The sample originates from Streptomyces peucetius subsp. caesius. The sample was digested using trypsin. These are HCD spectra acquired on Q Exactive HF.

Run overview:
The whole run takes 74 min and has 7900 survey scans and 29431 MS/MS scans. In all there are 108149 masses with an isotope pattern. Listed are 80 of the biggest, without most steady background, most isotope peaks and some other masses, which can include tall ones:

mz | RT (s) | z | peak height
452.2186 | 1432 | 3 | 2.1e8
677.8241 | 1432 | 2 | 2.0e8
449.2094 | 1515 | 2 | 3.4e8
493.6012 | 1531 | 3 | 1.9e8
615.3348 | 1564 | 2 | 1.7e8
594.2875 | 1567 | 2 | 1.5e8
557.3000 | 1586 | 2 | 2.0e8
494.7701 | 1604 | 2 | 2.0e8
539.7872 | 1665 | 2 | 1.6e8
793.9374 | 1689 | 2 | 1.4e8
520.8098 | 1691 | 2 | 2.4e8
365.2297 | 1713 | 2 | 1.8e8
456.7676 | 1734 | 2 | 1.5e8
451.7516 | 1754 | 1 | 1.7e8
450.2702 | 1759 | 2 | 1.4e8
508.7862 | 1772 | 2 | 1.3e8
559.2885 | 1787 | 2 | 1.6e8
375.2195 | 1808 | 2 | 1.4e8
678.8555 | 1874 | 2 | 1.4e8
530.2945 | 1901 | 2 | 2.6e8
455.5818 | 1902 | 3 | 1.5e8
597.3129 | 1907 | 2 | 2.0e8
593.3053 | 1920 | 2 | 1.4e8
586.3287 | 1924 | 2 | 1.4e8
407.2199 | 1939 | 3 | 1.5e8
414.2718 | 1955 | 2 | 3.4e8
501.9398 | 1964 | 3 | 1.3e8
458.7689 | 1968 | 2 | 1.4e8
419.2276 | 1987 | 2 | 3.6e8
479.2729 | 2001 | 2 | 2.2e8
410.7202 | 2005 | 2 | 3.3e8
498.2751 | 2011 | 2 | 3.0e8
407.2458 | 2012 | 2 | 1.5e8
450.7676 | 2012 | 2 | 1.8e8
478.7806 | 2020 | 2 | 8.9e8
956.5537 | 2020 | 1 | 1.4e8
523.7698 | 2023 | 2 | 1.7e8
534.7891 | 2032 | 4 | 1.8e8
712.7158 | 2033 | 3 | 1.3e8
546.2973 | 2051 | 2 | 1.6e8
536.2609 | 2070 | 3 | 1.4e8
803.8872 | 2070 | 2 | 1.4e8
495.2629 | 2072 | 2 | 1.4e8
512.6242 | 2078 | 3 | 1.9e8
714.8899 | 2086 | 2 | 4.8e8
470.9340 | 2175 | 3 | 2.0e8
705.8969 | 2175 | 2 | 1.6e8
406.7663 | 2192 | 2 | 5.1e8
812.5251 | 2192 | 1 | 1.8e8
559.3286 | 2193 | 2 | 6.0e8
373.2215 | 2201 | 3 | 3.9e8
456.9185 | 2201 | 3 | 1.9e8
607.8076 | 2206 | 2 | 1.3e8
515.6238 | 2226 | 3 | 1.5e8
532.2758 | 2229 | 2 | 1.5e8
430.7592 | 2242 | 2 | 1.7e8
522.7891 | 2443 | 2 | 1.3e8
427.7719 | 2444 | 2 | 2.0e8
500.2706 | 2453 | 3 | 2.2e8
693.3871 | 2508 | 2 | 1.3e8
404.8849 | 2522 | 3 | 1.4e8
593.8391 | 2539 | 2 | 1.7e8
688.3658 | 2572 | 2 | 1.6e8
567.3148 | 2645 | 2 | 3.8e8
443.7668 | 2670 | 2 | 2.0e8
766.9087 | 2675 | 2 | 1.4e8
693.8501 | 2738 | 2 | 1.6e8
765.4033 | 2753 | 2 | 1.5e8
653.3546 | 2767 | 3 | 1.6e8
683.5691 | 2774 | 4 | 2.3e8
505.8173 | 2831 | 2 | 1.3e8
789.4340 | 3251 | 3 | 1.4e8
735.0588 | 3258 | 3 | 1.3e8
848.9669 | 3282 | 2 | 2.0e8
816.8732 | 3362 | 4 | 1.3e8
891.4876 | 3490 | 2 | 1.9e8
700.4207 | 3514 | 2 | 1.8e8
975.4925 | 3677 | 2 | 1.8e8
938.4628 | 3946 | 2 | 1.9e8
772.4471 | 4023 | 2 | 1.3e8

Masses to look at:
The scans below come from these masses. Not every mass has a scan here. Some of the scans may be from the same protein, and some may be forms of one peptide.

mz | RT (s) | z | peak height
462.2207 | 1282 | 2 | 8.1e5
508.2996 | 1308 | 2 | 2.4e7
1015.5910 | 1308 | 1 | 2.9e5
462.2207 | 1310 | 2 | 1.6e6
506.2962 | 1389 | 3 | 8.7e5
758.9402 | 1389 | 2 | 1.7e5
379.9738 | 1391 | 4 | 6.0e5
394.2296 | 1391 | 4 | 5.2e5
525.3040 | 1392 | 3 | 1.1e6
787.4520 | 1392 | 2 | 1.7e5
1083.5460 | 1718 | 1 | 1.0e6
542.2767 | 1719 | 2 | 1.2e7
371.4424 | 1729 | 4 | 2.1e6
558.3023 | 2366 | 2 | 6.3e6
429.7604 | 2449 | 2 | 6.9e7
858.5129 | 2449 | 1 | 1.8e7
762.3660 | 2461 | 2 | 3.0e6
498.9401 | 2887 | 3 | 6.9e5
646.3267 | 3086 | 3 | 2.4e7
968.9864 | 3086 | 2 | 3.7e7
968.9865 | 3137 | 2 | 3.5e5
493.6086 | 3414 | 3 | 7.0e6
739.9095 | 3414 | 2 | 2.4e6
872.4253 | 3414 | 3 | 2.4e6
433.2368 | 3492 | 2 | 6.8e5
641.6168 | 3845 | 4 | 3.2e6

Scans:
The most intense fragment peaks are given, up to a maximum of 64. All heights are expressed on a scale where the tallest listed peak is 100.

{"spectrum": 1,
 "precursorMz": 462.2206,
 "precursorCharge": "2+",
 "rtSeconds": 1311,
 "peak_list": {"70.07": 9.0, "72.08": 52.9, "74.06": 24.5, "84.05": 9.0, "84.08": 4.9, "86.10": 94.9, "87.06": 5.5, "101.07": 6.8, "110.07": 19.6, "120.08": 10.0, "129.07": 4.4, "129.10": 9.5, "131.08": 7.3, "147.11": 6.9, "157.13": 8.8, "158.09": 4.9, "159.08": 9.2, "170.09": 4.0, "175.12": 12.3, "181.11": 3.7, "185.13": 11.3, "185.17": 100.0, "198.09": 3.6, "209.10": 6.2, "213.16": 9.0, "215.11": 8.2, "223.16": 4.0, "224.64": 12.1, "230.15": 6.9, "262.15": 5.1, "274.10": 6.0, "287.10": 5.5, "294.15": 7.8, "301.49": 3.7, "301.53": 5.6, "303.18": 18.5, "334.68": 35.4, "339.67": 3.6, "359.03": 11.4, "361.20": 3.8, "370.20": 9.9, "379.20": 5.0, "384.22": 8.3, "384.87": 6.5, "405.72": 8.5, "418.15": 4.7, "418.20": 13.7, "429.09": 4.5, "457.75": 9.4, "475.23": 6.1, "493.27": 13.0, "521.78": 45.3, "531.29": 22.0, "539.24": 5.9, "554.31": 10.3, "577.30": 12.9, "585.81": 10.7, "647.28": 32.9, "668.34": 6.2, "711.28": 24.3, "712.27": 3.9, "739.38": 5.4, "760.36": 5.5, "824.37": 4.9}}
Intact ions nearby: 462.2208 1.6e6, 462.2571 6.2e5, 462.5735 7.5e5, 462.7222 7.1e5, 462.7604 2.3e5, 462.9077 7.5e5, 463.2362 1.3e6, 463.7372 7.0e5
Ions assigned:
| m/z | ion |
|---|---|
| 147.11 | y1 +K |
| 294.15 | y2 +M[+15.9949] |
| 539.24 | y4 +NM |
| 711.28 | y6 +GD |
| 824.37 | y7 +I |
| 213.16 | b2 +VI |
| 129.10 | y1-H2O |
| 230.15 | y2-CH4SO |
| 475.23 | y4-CH4SO |
| 647.28 | y6-CH4SO |
| 185.17 | a2 |
| 287.10 | int GDN |
| 72.08 | immonium V |
| 84.08 | immonium K-NH3 |
| 86.10 | immonium L/I |
| 87.06 | immonium N |
Sequences that fit:
  VIGDNMM[+15.9949]K, probable, 95%
  VIGDNM[+15.9949]MK, unlikely, 5%
The site of the modification is ambiguous.
From: Dihydrolipoamide acetyltransferase component of pyruvate dehydrogenase complex (sucB, A0ABY6I6W8)

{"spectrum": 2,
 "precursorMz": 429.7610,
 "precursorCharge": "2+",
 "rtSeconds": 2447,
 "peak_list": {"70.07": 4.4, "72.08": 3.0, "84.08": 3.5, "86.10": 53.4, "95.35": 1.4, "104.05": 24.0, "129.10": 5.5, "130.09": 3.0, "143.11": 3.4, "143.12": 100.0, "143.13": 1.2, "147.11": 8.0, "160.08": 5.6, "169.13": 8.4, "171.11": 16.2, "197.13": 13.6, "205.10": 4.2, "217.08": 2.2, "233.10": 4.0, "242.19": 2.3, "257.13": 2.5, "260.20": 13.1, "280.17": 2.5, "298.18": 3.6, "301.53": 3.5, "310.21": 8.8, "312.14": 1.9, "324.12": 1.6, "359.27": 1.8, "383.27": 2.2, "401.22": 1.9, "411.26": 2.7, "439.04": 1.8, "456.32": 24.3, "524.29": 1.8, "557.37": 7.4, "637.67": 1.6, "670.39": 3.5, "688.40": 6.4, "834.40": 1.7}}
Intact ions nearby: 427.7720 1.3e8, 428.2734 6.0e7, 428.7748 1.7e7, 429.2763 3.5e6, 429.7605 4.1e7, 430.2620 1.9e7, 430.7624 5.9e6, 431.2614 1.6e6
Ions assigned:
| m/z | ion |
|---|---|
| 147.11 | y1 +K |
| 260.20 | y2 +I |
| 359.27 | y3 +V |
| 456.32 | y4 +P |
| 557.37 | y5 +T |
| 688.40 | y6 +M |
| 171.11 | b2 +GL |
| 129.10 | y1-H2O |
| 130.09 | y1-NH3 |
| 242.19 | y2-H2O |
| 670.39 | y6-H2O |
| 143.12 | a2 |
| 169.13 | int PV-CO |
| 197.13 | int PV |
| 205.10 | int MT-CO |
| 233.10 | int MT |
| 280.17 | int TPV-H2O |
| 298.18 | int TPV |
| 310.21 | int PVI |
| 411.26 | int TPVI |
| 70.07 | immonium P |
| 72.08 | immonium V |
| 84.08 | immonium K-NH3 |
| 86.10 | immonium L/I |
| 104.05 | immonium M |
Sequences that fit:
  GLMTPVIK, confident, 99%
From: Dihydrolipoamide acetyltransferase component of pyruvate dehydrogenase complex (sucB, A0ABY6I6W8)

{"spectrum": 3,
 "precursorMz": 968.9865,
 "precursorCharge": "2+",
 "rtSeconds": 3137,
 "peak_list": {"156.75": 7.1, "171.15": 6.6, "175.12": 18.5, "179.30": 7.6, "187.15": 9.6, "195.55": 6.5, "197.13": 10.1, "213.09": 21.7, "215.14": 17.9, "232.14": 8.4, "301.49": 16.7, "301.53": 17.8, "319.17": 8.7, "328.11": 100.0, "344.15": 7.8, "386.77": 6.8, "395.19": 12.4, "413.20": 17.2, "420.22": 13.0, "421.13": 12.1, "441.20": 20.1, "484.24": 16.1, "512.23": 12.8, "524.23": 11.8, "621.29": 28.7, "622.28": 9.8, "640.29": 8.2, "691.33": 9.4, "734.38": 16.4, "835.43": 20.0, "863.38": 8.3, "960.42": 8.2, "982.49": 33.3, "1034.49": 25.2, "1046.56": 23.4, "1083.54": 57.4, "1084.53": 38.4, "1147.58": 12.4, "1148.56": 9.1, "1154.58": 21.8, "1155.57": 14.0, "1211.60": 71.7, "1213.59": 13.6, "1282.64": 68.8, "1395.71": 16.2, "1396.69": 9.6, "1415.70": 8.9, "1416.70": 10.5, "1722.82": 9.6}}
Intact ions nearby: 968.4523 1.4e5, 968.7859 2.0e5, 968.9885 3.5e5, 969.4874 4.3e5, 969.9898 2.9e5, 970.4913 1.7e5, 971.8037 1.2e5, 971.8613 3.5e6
Ions assigned:
| m/z | ion |
|---|---|
| 175.12 | y1 +R |
| 319.17 | y3 +GS |
| 420.22 | y4 +T |
| 621.29 | y6 +SN |
| 734.38 | y7 +I |
| 835.43 | y8 +T |
| 982.49 | y9 +F |
| 1083.54 | y10 +T |
| 1154.58 | y11 +A |
| 1211.60 | y12 +G |
| 1282.64 | y13 +A |
| 1395.71 | y14 +L |
| 1722.82 | y17 +PDD |
| 215.14 | b2 +IT |
| 197.13 | b2-H2O |
| 524.23 | b5-H2O |
| 1084.53 | b11-H2O |
| 187.15 | a2 |
| 213.09 | int PD |
| 328.11 | int PDD |
| 441.20 | int PDDL |
| 512.23 | int PDDLA |
Sequences that fit:
  ITPDDLAGATFTISNTGSR, confident, 99%
From: Dihydrolipoamide acetyltransferase component of pyruvate dehydrogenase complex (sucB, A0ABY6I6W8)

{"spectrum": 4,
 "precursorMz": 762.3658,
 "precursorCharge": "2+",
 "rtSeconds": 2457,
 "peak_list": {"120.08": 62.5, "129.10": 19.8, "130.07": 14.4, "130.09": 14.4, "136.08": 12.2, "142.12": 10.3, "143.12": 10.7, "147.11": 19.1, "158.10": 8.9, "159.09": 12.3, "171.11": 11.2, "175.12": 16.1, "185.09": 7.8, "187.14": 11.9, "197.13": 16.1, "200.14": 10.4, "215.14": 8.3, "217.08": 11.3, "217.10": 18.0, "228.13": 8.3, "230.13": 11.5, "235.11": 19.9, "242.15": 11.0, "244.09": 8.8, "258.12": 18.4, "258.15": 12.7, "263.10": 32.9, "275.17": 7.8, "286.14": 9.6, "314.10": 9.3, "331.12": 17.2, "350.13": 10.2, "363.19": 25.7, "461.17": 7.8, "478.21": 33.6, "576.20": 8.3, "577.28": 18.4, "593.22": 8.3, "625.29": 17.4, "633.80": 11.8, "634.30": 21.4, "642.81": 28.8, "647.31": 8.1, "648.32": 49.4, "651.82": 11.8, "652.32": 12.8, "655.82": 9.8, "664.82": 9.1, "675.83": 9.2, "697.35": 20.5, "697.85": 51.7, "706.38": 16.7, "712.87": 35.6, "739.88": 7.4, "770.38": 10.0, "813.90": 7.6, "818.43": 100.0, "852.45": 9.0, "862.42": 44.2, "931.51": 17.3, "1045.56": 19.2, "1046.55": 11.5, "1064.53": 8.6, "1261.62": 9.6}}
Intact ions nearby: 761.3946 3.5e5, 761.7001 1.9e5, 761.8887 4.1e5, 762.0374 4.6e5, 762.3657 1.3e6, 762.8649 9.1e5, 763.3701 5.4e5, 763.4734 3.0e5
Ions assigned:
| m/z | ion |
|---|---|
| 147.11 | y1 +K |
| 363.19 | y3 +SE |
| 478.21 | y4 +D |
| 577.28 | y5 +V |
| 648.32 | y6 +A |
| 818.43 | y8 +GI |
| 931.51 | y9 +I |
| 1045.56 | y10 +N |
| 1261.62 | y12 +SE |
| 263.10 | b2 +FD |
| 350.13 | b3 +S |
| 593.22 | b5 +EN |
| 129.10 | y1-H2O |
| 130.09 | y1-NH3 |
| 576.20 | b5-NH3 |
| 235.11 | a2 |
| 143.12 | int IG-CO |
| 171.11 | int IG |
| 200.14 | int NI-CO |
| 217.08 | int SE |
| 228.13 | int NI |
| 242.15 | int GIA |
| 244.09 | int EN |
| 286.14 | int AVD |
| 331.12 | int SEN |
| 120.08 | immonium F |
Sequences that fit:
  FDSENIGIAVDSEK, confident, 99%
From: Dihydrolipoamide acetyltransferase component of pyruvate dehydrogenase complex (sucB, A0ABY6I6W8)

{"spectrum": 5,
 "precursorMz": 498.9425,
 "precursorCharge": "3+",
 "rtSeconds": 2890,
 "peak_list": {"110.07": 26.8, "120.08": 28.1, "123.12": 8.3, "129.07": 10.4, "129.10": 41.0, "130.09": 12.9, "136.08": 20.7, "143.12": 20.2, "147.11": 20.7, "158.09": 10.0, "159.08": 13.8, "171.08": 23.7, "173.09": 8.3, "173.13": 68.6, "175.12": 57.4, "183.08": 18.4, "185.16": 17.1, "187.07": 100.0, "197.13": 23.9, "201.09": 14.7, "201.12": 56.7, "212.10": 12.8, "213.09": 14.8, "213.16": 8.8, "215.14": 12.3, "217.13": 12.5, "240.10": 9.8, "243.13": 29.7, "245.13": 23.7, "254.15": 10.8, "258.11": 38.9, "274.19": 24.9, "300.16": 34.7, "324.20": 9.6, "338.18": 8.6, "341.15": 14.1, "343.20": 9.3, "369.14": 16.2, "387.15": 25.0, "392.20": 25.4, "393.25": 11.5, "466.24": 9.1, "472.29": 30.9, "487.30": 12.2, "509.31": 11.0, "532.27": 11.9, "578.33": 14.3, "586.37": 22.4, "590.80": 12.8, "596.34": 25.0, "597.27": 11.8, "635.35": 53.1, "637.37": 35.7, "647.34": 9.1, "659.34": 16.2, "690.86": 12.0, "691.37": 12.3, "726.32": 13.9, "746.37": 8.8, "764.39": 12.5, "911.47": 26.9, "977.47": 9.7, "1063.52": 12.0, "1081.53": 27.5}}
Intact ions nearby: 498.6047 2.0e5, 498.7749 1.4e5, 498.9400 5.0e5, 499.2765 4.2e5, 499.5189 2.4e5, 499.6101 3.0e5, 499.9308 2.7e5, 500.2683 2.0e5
Ions assigned:
| m/z | ion |
|---|---|
| 147.11 | y1 +K |
| 393.25 | y3 +FV |
| 197.13 | y3++ |
| 637.37 | y5 +PF |
| 187.07 | b2 +EG |
| 129.10 | y1-H2O |
| 130.09 | y1-NH3 |
| 509.31 | b5-H2O |
| 596.34 | b6-H2O |
| 159.08 | a2 |
| 392.20 | int PFF |
| 120.08 | immonium F |
Sequences that fit:
  EGVKLSPM[+15.9949]PFFVK, probable, 90%
From: Dihydrolipoamide acetyltransferase component of pyruvate dehydrogenase complex (sucB, A0ABY6I6W8)

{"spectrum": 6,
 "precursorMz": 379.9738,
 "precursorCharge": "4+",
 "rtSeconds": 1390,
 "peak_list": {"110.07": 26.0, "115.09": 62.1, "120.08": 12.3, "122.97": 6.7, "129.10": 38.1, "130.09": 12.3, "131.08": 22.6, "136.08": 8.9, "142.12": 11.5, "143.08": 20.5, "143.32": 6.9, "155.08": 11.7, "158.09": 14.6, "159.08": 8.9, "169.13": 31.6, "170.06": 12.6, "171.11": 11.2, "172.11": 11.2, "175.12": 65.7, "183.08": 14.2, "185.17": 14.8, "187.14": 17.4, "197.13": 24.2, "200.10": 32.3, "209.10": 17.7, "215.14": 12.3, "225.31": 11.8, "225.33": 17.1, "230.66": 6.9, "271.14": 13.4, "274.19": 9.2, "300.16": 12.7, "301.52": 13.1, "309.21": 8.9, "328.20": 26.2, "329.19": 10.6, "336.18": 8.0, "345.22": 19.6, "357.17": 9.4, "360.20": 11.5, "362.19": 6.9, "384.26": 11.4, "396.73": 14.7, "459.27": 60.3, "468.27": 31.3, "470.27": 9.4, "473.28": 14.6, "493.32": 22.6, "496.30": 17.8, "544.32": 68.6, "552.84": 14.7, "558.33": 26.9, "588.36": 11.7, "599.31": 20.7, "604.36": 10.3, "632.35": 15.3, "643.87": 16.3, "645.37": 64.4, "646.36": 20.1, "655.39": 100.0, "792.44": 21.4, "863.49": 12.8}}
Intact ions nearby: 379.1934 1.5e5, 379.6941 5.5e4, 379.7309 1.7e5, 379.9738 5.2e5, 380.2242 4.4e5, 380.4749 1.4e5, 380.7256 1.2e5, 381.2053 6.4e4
Ions assigned:
| m/z | ion |
|---|---|
| 175.12 | y1 +R |
| 360.20 | y3 +NA |
| 459.27 | y4 +V |
| 558.33 | y5 +V |
| 655.39 | y6 +P |
| 328.20 | y6++ |
| 792.44 | y7 +H |
| 396.73 | y7++ |
| 863.49 | y8 +A |
| 496.30 | y9++ +K |
| 552.84 | y10++ +L |
| 588.36 | y11++ +A |
| 143.08 | b2 +AA |
| 158.09 | y1-NH3 |
| 544.32 | y10-NH3++ |
| 643.87 | y12-NH3++ |
| 115.09 | a2 |
| 169.13 | int PV-CO |
| 172.11 | int AQ-CO |
| 197.13 | int PV |
| 200.10 | int AQ |
| 209.10 | int AH |
| 271.14 | int AAQ |
| 384.26 | int ALKA |
| 110.07 | immonium H |
Sequences that fit:
  AAAQALKAHPVVNAR, confident, 99%
From: Dihydrolipoamide acetyltransferase component of pyruvate dehydrogenase complex (sucB, A0ABY6I6W8)

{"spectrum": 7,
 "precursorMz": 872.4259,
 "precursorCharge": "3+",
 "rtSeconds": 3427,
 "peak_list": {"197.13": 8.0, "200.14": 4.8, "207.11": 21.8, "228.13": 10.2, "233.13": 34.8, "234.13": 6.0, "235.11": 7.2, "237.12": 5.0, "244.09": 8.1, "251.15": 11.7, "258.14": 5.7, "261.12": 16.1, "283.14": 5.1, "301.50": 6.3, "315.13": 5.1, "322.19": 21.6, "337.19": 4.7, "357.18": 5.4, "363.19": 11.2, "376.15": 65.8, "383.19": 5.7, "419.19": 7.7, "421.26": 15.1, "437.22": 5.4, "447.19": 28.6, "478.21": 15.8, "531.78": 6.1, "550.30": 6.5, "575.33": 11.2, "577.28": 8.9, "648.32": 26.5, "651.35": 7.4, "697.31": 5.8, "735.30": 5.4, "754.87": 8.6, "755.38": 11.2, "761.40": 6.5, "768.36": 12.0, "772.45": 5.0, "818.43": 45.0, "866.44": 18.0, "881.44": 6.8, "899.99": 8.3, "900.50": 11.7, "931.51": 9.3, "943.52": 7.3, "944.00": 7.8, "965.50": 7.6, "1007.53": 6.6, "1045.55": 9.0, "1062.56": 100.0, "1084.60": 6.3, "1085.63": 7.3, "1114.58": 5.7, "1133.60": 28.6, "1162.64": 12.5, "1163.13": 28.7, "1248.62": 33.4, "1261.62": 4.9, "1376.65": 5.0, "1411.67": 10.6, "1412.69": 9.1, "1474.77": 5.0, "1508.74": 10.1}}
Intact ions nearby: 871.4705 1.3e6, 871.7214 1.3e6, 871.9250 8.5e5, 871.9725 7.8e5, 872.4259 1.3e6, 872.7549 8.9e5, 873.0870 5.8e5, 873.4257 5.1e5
Relative to scan 4, the neutral mass is about 1091.54 Da heavier. The peaks in common include scan 4's y3, y4, y6, y8, y9, y10 and y12.
Ions assigned:
| m/z | ion |
|---|---|
| 363.19 | y3 +SEK |
| 478.21 | y4 +D |
| 648.32 | y6 +AV |
| 761.40 | y7 +I |
| 818.43 | y8 +G |
| 931.51 | y9 +I |
| 1045.55 | y10 +N |
| 1261.62 | y12 +SE |
| 1376.65 | y13 +D |
| 228.13 | b2 +IN |
| 357.18 | b3 +E |
| 258.14 | y2-H2O |
| 697.31 | b7-H2O |
| 200.14 | a2 |
| 315.13 | int NEA |
Sequences that fit:
  INEAEGTITYFDSENIGIAVDSEK, probable, 90%
From: Dihydrolipoamide acetyltransferase component of pyruvate dehydrogenase complex (sucB, A0ABY6I6W8)
Looks chimeric with: IHAVPGPVQATSPGGVQSPARPPVWLLGSSGFSAR [z=4] - b2 251.15, b3 322.19, b4 421.26, y8 768.36, y9 881.44

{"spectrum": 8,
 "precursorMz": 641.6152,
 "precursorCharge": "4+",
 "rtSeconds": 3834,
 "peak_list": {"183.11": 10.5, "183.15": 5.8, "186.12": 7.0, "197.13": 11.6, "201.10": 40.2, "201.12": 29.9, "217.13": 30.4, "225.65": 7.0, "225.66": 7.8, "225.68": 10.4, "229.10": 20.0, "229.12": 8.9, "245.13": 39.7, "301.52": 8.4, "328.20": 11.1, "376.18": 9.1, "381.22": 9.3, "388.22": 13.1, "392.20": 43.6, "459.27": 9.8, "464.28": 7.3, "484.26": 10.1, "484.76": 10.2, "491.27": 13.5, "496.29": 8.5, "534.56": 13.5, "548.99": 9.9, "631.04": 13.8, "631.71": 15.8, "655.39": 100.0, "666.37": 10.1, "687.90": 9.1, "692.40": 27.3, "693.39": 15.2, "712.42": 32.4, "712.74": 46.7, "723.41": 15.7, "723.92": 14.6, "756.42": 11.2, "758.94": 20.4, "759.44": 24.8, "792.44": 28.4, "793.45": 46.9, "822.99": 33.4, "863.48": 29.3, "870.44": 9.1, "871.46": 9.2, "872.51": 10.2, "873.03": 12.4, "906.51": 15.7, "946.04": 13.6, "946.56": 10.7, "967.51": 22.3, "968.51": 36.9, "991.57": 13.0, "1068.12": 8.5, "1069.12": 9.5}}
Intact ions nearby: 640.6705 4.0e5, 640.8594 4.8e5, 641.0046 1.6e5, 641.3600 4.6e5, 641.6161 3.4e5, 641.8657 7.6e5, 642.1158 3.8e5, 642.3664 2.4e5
Against scan 6, this peptide measures about 1046.57 Da heavier. The peaks in common include scan 6's y4, y6, y6++, y7, y8 and y9++.
Ions assigned:
| m/z | ion |
|---|---|
| 459.27 | y4 |
| 655.39 | y6 +PV |
| 328.20 | y6++ |
| 792.44 | y7 +H |
| 863.48 | y8 +A |
| 991.57 | y9 +K |
| 496.29 | y9++ |
| 687.90 | y13++ |
| 723.41 | y14++ +A |
| 758.94 | y15++ +A |
| 822.99 | y16++ +K |
| 548.99 | y16+++ |
| 872.51 | y17++ +V |
| 946.04 | y18++ +F |
| 631.04 | y18+++ |
| 1068.12 | y20++ +PF |
| 712.42 | y20+++ |
| 201.12 | b2 +LS |
| 183.11 | b2-H2O |
| 392.20 | int PFF |
| 491.27 | int PFFV |
| 712.74 | y20+++ M+1 |
| 759.44 | y15++ M+1 |
Sequences that fit:
  LSPMPFFVKAAAQALKAHPVVNAR, confident, 99%
From: Dihydrolipoamide acetyltransferase component of pyruvate dehydrogenase complex (sucB, A0ABY6I6W8)

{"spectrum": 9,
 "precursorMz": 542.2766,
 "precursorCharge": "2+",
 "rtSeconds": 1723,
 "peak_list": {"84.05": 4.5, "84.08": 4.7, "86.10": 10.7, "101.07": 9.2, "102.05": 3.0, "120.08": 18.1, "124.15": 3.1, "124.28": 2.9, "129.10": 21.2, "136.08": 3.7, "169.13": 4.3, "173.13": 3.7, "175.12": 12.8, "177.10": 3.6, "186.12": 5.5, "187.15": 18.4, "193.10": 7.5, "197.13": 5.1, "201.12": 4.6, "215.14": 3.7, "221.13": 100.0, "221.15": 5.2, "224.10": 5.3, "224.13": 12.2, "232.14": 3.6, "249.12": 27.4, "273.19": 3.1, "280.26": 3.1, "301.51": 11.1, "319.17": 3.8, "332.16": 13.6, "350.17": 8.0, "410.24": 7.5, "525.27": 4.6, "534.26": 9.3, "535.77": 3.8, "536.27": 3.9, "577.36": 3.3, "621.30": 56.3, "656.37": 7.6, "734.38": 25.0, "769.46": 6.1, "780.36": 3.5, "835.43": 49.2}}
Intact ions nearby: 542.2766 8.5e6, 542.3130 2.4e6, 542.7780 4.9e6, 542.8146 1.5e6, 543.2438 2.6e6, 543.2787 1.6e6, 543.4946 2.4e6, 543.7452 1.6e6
Relative to scan 3, the neutral mass is about 853.42 Da lighter. Shared peaks include that scan's y1, y3, y6, y7 and y8.
Ions assigned:
| m/z | ion |
|---|---|
| 175.12 | y1 +R |
| 319.17 | y3 +GS |
| 534.26 | y5 +NT |
| 621.30 | y6 +S |
| 734.38 | y7 +I |
| 835.43 | y8 +T |
| 249.12 | b2 +TF |
| 350.17 | b3 +T |
| 332.16 | b3-H2O |
| 221.13 | a2 |
| 173.13 | int IS-CO |
| 187.15 | int TI-CO |
| 197.13 | int TI-H2O |
| 201.12 | int IS |
| 215.14 | int TI |
| 86.10 | immonium L/I |
| 120.08 | immonium F |
Sequences that fit:
  TFTISNTGSR, confident, 99%
From: Dihydrolipoamide acetyltransferase component of pyruvate dehydrogenase complex (sucB, A0ABY6I6W8)

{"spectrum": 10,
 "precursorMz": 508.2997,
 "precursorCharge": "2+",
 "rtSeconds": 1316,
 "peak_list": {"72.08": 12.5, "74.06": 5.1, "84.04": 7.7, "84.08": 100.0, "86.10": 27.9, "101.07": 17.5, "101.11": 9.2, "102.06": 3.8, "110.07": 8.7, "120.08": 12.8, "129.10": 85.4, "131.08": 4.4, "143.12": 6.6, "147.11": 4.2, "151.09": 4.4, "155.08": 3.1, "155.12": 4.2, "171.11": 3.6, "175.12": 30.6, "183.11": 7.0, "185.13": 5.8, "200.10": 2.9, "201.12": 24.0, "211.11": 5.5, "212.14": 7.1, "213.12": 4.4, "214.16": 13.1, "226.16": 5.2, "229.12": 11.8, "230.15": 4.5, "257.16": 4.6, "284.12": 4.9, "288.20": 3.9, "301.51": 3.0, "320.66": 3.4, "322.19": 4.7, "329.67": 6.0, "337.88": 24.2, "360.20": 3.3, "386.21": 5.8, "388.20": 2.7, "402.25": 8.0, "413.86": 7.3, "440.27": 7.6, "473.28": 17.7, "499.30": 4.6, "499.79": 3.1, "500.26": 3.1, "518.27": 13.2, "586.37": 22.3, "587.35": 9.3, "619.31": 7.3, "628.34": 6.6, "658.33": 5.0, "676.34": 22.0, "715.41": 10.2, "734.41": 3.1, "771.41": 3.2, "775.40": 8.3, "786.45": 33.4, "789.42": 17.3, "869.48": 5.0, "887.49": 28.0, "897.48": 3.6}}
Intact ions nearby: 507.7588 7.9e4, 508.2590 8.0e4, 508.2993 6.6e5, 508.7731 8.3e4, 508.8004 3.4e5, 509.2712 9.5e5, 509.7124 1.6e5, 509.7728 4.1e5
Ions assigned:
| m/z | ion |
|---|---|
| 175.12 | y1 +R |
| 402.25 | y4 +GAV |
| 473.28 | y5 +A |
| 586.37 | y6 +L |
| 715.41 | y7 +E |
| 786.45 | y8 +A |
| 887.49 | y9 +T |
| 230.15 | b2 +KT |
| 257.16 | y2-NH3 |
| 869.48 | y9-H2O |
| 212.14 | b2-H2O |
| 213.12 | b2-NH3 |
| 101.11 | a1 |
| 499.30 | precursor-H2O++ |
| 499.79 | precursor-NH3++ |
| 200.10 | int AGA |
| 72.08 | immonium V |
| 74.06 | immonium T |
| 84.04 | immonium E-H2O |
| 84.08 | immonium K-NH3 |
| 86.10 | immonium L/I |
| 102.06 | immonium E |
Sequences that fit:
  KTAELAGAVR, confident, 99%
From: Dihydrolipoamide acetyltransferase component of pyruvate dehydrogenase complex (sucB, A0ABY6I6W8)
Looks chimeric with: EVLGTSAANR [z=2] - b2 229.12, y3 360.20, y5 518.27, y6 619.31, y7 676.34, y8 789.42

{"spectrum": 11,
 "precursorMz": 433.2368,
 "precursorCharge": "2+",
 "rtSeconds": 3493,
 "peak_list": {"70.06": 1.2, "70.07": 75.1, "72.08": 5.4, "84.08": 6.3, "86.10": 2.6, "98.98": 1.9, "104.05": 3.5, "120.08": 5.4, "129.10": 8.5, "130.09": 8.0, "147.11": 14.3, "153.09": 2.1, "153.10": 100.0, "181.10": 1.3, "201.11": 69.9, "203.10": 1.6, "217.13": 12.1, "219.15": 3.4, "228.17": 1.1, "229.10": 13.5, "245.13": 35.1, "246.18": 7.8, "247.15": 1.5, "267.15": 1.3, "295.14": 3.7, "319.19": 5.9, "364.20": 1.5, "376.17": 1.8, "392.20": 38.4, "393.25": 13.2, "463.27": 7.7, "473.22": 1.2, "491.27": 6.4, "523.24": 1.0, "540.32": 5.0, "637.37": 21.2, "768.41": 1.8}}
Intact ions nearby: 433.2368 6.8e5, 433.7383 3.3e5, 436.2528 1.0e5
Compared with scan 5, the neutral mass is about 629.35 Da lighter. The peaks in common include that scan's y1, y3 and y5.
Ions assigned:
| m/z | ion |
|---|---|
| 147.11 | y1 +K |
| 246.18 | y2 +V |
| 393.25 | y3 +F |
| 540.32 | y4 +F |
| 637.37 | y5 +P |
| 319.19 | y5++ |
| 768.41 | y6 +M |
| 229.10 | b2 +PM |
| 473.22 | b4 +PF |
| 129.10 | y1-H2O |
| 130.09 | y1-NH3 |
| 228.17 | y2-H2O |
| 201.11 | a2 |
| 217.13 | int PF-CO |
| 219.15 | int FV-CO |
| 245.13 | int PF |
| 247.15 | int FV |
| 267.15 | int FF-CO |
| 295.14 | int FF |
| 376.17 | int MPF |
| 392.20 | int PFF |
| 491.27 | int PFFV |
| 523.24 | int MPFF |
| 70.07 | immonium P |
| 72.08 | immonium V |
| 84.08 | immonium K-NH3 |
| 104.05 | immonium M |
| 120.08 | immonium F |
Sequences that fit:
  PMPFFVK, confident, 99%
From: Dihydrolipoamide acetyltransferase component of pyruvate dehydrogenase complex (sucB, A0ABY6I6W8)

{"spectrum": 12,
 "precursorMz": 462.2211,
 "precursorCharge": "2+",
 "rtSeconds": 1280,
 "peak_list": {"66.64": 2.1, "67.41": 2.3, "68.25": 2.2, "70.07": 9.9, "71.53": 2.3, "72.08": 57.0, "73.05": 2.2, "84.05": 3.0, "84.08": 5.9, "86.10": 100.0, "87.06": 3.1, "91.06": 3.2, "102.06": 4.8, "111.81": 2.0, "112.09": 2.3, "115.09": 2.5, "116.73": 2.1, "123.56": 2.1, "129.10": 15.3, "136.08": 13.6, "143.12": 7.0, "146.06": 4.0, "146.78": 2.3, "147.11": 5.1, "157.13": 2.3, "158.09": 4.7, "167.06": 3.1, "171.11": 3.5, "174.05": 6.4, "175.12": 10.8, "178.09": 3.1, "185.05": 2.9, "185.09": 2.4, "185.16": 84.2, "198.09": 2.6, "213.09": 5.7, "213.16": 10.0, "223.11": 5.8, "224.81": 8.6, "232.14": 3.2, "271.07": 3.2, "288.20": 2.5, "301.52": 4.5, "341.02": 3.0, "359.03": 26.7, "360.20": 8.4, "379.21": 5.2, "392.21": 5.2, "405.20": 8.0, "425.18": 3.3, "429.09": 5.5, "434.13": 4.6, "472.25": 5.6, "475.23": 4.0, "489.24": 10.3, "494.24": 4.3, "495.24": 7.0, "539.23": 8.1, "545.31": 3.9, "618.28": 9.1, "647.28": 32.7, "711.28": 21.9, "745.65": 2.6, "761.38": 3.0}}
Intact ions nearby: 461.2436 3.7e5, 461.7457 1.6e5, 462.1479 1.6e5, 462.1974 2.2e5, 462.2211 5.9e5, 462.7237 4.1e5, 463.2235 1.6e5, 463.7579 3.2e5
Ions assigned:
| m/z | ion |
|---|---|
| 147.11 | y1 +K |
| 539.23 | y4 +NMM[+15.9949] |
| 711.28 | y6 +GD |
| 213.16 | b2 +VI |
| 129.10 | y1-H2O |
| 475.23 | y4-CH4SO |
| 647.28 | y6-CH4SO |
| 185.16 | a2 |
| 143.12 | int IG-CO |
| 171.11 | int IG |
| 72.08 | immonium V |
| 84.08 | immonium K-NH3 |
| 86.10 | immonium L/I |
| 87.06 | immonium N |
Sequences that fit:
  VIGDNMM[+15.9949]K, possible, 45%
  VIGDNM[+15.9949]MK, possible, 45%
The site of the modification is ambiguous.
From: Dihydrolipoamide acetyltransferase component of pyruvate dehydrogenase complex (sucB, A0ABY6I6W8)

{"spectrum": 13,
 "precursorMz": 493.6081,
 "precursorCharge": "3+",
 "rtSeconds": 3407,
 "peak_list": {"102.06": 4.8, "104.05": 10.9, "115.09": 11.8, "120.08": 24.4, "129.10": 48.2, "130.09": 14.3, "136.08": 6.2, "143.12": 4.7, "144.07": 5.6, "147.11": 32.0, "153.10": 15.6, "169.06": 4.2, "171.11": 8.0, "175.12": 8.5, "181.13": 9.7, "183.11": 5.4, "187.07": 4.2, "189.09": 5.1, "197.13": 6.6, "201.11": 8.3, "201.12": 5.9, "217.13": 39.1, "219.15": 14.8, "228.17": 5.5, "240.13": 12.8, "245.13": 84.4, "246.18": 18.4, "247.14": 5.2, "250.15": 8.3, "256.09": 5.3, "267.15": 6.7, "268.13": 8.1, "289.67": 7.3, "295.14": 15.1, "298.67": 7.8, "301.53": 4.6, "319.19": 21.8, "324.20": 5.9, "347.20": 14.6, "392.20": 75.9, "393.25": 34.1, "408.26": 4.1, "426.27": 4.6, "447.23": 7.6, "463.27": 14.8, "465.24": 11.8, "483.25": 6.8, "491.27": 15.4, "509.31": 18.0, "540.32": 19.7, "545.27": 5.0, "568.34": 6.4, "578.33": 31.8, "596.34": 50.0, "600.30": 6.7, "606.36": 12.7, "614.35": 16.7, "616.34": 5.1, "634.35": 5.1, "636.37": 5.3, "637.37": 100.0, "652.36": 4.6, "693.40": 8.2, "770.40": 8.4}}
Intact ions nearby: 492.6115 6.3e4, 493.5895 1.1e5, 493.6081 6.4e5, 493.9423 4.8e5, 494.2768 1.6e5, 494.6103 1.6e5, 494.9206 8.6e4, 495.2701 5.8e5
Relative to scan 5, this peptide measures about 16.00 Da lighter. Recurring here: scan 5's b2, y1, y3, y3++ and y5.
Ions assigned:
| m/z | ion |
|---|---|
| 147.11 | y1 +K |
| 246.18 | y2 +V |
| 393.25 | y3 +F |
| 197.13 | y3++ |
| 540.32 | y4 +F |
| 637.37 | y5 +P |
| 319.19 | y5++ |
| 187.07 | b2 +EG |
| 614.35 | b6 |
| 129.10 | y1-H2O |
| 130.09 | y1-NH3 |
| 228.17 | y2-H2O |
| 169.06 | b2-H2O |
| 268.13 | b3-H2O |
| 509.31 | b5-H2O |
| 596.34 | b6-H2O |
| 298.67 | b6-H2O++ |
| 693.40 | b7-H2O |
| 347.20 | b7-H2O++ |
| 102.06 | a1 |
| 183.11 | int LS-H2O |
| 201.12 | int LS |
| 217.13 | int PF-CO |
| 245.13 | int PF |
| 267.15 | int FF-CO |
| 295.14 | int FF |
| 392.20 | int PFF |
| 426.27 | int KLSP |
| 104.05 | immonium M |
| 120.08 | immonium F |
Sequences that fit:
  EGVKLSPMPFFVK, confident, 99%
From: Dihydrolipoamide acetyltransferase component of pyruvate dehydrogenase complex (sucB, A0ABY6I6W8)

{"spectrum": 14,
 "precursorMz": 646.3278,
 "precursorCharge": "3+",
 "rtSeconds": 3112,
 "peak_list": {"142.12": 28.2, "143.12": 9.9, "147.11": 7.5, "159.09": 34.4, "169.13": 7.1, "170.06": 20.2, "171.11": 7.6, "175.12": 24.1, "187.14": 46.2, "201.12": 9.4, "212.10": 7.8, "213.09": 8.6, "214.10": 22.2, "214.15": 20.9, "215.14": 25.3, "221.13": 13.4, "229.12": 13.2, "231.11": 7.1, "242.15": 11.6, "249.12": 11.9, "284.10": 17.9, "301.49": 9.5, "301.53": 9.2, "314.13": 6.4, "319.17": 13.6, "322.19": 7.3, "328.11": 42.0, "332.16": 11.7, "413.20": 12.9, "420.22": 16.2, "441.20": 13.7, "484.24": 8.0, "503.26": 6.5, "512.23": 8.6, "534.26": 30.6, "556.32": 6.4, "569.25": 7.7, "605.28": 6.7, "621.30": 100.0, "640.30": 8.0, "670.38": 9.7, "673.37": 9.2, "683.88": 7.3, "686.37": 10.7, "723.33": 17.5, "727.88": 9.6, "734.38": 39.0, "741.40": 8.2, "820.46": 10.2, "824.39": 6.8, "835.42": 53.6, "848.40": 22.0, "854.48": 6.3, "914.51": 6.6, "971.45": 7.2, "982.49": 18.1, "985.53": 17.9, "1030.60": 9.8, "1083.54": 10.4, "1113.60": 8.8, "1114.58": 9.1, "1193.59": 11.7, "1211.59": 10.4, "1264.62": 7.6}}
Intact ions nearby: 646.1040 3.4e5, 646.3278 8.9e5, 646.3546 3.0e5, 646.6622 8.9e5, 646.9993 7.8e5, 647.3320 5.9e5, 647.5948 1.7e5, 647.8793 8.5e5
The same neutral mass as scan 3, in a different charge state and at about the same time. Recurring here: scan 3's y3, y4, y6, y7, y8, y9, y10 and y12.
Ions assigned:
| m/z | ion |
|---|---|
| 175.12 | y1 +R |
| 319.17 | y3 +GS |
| 420.22 | y4 +T |
| 534.26 | y5 +N |
| 621.30 | y6 +S |
| 734.38 | y7 +I |
| 835.42 | y8 +T |
| 982.49 | y9 +F |
| 1083.54 | y10 +T |
| 1211.59 | y12 +GA |
| 215.14 | b2 +IT |
| 1193.59 | y12-H2O |
| 1264.62 | y13-H2O |
| 187.14 | a2 |
| 201.12 | int IS |
| 213.09 | int PD |
| 221.13 | int TF-CO |
| 229.12 | int DL |
| 231.11 | int TF-H2O |
| 242.15 | int LAG |
| 249.12 | int TF |
| 314.13 | int TPD |
| 328.11 | int PDD |
| 441.20 | int PDDL |
| 512.23 | int PDDLA |
Sequences that fit:
  ITPDDLAGATFTISNTGSR, confident, 99%
From: Dihydrolipoamide acetyltransferase component of pyruvate dehydrogenase complex (sucB, A0ABY6I6W8)

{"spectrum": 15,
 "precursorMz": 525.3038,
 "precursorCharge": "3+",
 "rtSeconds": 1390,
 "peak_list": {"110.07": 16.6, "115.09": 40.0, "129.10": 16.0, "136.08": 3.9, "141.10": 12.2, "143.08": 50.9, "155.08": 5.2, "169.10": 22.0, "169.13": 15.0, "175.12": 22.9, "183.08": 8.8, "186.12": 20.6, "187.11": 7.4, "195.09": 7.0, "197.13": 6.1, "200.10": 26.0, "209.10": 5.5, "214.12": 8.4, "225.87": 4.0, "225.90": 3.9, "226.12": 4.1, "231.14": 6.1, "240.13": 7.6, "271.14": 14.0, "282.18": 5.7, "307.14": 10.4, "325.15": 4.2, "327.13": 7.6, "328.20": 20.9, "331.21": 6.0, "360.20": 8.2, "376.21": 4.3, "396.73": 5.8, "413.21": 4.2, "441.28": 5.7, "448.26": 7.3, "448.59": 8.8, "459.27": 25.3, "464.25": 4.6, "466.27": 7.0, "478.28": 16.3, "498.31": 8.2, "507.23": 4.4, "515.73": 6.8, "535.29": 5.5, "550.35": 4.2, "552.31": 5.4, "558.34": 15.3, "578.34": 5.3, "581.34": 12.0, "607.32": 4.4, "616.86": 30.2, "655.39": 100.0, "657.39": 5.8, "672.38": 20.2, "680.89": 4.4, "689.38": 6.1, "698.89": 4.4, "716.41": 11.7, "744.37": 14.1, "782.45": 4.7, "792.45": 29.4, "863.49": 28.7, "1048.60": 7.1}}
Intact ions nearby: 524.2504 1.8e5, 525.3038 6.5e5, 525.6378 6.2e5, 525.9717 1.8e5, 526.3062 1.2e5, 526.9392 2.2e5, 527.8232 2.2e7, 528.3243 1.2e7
Relative to scan 6, the neutral mass is about 57.02 Da heavier. Shared peaks include scan 6's y3, y4, y5, y6, y6++, y7, y7++ and y8. Moved by the same mass, divided by the ion's charge: that scan's y10++ to 581.34, y11++ to 616.86.
Ions assigned:
| m/z | ion |
|---|---|
| 175.12 | y1 +R |
| 360.20 | y3 +NA |
| 459.27 | y4 +V |
| 558.34 | y5 +V |
| 655.39 | y6 +P |
| 328.20 | y6++ |
| 792.45 | y7 +H |
| 396.73 | y7++ |
| 863.49 | y8 +A |
| 1048.60 | y9 +K[+57.0215] |
| 581.34 | y10++ +L |
| 616.86 | y11++ +A |
| 680.89 | y12++ +Q |
| 716.41 | y13++ +A |
| 143.08 | b2 +AA |
| 214.12 | b3 +A |
| 413.21 | b5 +QA |
| 782.45 | b8 +LK[+57.0215]A |
| 672.38 | y12-NH3++ |
| 325.15 | b4-NH3 |
| 115.09 | a2 |
| 186.12 | a3 |
| 169.13 | int PV-CO |
| 197.13 | int PV |
| 200.10 | int AQ |
| 209.10 | int AH |
| 271.14 | int AAQ |
| 441.28 | int ALK[+57.0215]A |
| 110.07 | immonium H |
Sequences that fit:
  AAAQALK[+57.0215]AHPVVNAR, probable, 90%
From: Dihydrolipoamide acetyltransferase component of pyruvate dehydrogenase complex (sucB, A0ABY6I6W8)

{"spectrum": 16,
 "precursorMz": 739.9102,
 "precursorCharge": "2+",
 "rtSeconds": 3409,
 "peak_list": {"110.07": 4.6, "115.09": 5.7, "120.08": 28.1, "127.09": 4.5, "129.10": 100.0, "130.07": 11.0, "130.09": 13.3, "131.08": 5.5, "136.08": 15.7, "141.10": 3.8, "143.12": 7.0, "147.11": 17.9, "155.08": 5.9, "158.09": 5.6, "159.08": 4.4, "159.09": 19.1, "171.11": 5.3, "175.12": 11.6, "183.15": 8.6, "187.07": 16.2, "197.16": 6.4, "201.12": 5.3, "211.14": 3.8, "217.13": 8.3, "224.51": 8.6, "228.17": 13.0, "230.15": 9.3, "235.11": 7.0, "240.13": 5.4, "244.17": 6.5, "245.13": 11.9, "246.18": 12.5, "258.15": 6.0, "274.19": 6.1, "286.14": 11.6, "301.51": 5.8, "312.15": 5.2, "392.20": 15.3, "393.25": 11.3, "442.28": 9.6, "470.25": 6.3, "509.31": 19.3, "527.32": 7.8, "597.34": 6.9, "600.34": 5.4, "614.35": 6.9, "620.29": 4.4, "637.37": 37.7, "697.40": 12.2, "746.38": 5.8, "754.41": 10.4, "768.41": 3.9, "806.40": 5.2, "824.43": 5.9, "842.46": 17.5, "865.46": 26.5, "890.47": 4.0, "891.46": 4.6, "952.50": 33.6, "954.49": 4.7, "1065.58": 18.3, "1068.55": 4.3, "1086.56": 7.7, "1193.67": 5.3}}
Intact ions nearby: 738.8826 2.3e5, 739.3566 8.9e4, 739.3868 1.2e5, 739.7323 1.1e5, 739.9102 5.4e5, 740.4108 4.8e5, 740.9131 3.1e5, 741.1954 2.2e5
The same neutral mass as scan 13, in a different charge state and at about the same time. Shared peaks include scan 13's b2, b6, y1, y2, y3 and y5.
Ions assigned:
| m/z | ion |
|---|---|
| 147.11 | y1 +K |
| 246.18 | y2 +V |
| 393.25 | y3 +F |
| 637.37 | y5 +PF |
| 768.41 | y6 +M |
| 865.46 | y7 +P |
| 952.50 | y8 +S |
| 1065.58 | y9 +L |
| 1193.67 | y10 +K |
| 597.34 | y10++ |
| 187.07 | b2 +EG |
| 286.14 | b3 +V |
| 527.32 | b5 +KL |
| 614.35 | b6 +S |
| 470.25 | b9++ +PMP |
| 1086.56 | b10 +F |
| 129.10 | y1-H2O |
| 130.09 | y1-NH3 |
| 228.17 | y2-H2O |
| 509.31 | b5-H2O |
| 824.43 | b8-H2O |
| 1068.55 | b10-H2O |
| 159.08 | a2 |
| 258.15 | a3 |
| 201.12 | int LS |
| 217.13 | int PF-CO |
| 245.13 | int PF |
| 392.20 | int PFF |
| 620.29 | int PMPFF |
| 120.08 | immonium F |
Sequences that fit:
  EGVKLSPMPFFVK, confident, 99%
From: Dihydrolipoamide acetyltransferase component of pyruvate dehydrogenase complex (sucB, A0ABY6I6W8)

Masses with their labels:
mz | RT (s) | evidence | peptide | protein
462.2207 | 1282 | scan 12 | VIGDNMM[+15.9949]K (site uncertain) | sucB
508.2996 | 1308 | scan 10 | KTAELAGAVR | sucB
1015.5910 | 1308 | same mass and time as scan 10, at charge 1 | KTAELAGAVR | sucB
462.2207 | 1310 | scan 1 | VIGDNMM[+15.9949]K (site uncertain) | sucB
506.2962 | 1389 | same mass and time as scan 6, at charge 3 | AAAQALKAHPVVNAR | sucB
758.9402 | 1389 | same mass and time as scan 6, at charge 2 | AAAQALKAHPVVNAR | sucB
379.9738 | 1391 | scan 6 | AAAQALKAHPVVNAR | sucB
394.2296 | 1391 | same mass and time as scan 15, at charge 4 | AAAQALK[+57.0215]AHPVVNAR | sucB
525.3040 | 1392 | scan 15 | AAAQALK[+57.0215]AHPVVNAR | sucB
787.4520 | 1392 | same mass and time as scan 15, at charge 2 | AAAQALK[+57.0215]AHPVVNAR | sucB
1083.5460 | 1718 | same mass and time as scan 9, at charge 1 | TFTISNTGSR | sucB
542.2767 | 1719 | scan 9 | TFTISNTGSR | sucB
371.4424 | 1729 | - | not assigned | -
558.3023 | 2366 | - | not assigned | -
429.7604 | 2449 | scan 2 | GLMTPVIK | sucB
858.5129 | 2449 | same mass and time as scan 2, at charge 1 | GLMTPVIK | sucB
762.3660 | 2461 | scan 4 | FDSENIGIAVDSEK | sucB
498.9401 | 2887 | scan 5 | EGVKLSPM[+15.9949]PFFVK | sucB
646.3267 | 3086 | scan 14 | ITPDDLAGATFTISNTGSR | sucB
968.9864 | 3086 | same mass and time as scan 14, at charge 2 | ITPDDLAGATFTISNTGSR | sucB
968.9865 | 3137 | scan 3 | ITPDDLAGATFTISNTGSR | sucB
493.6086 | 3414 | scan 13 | EGVKLSPMPFFVK | sucB
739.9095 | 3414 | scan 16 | EGVKLSPMPFFVK | sucB
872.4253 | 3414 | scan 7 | INEAEGTITYFDSENIGIAVDSEK | sucB
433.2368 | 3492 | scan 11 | PMPFFVK | sucB
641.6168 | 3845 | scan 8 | LSPMPFFVKAAAQALKAHPVVNAR | sucB

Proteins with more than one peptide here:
- Scans 1, 2, 3, 4, 5, 6, 7, 8, 9, 10, 11, 12, 13, 14, 15 and 16: 11 peptides of Dihydrolipoamide acetyltransferase component of pyruvate dehydrogenase complex (sucB, A0ABY6I6W8). These scans cover residues 381-388, 422-481, 494-503 and 507-525 of its 607 residues.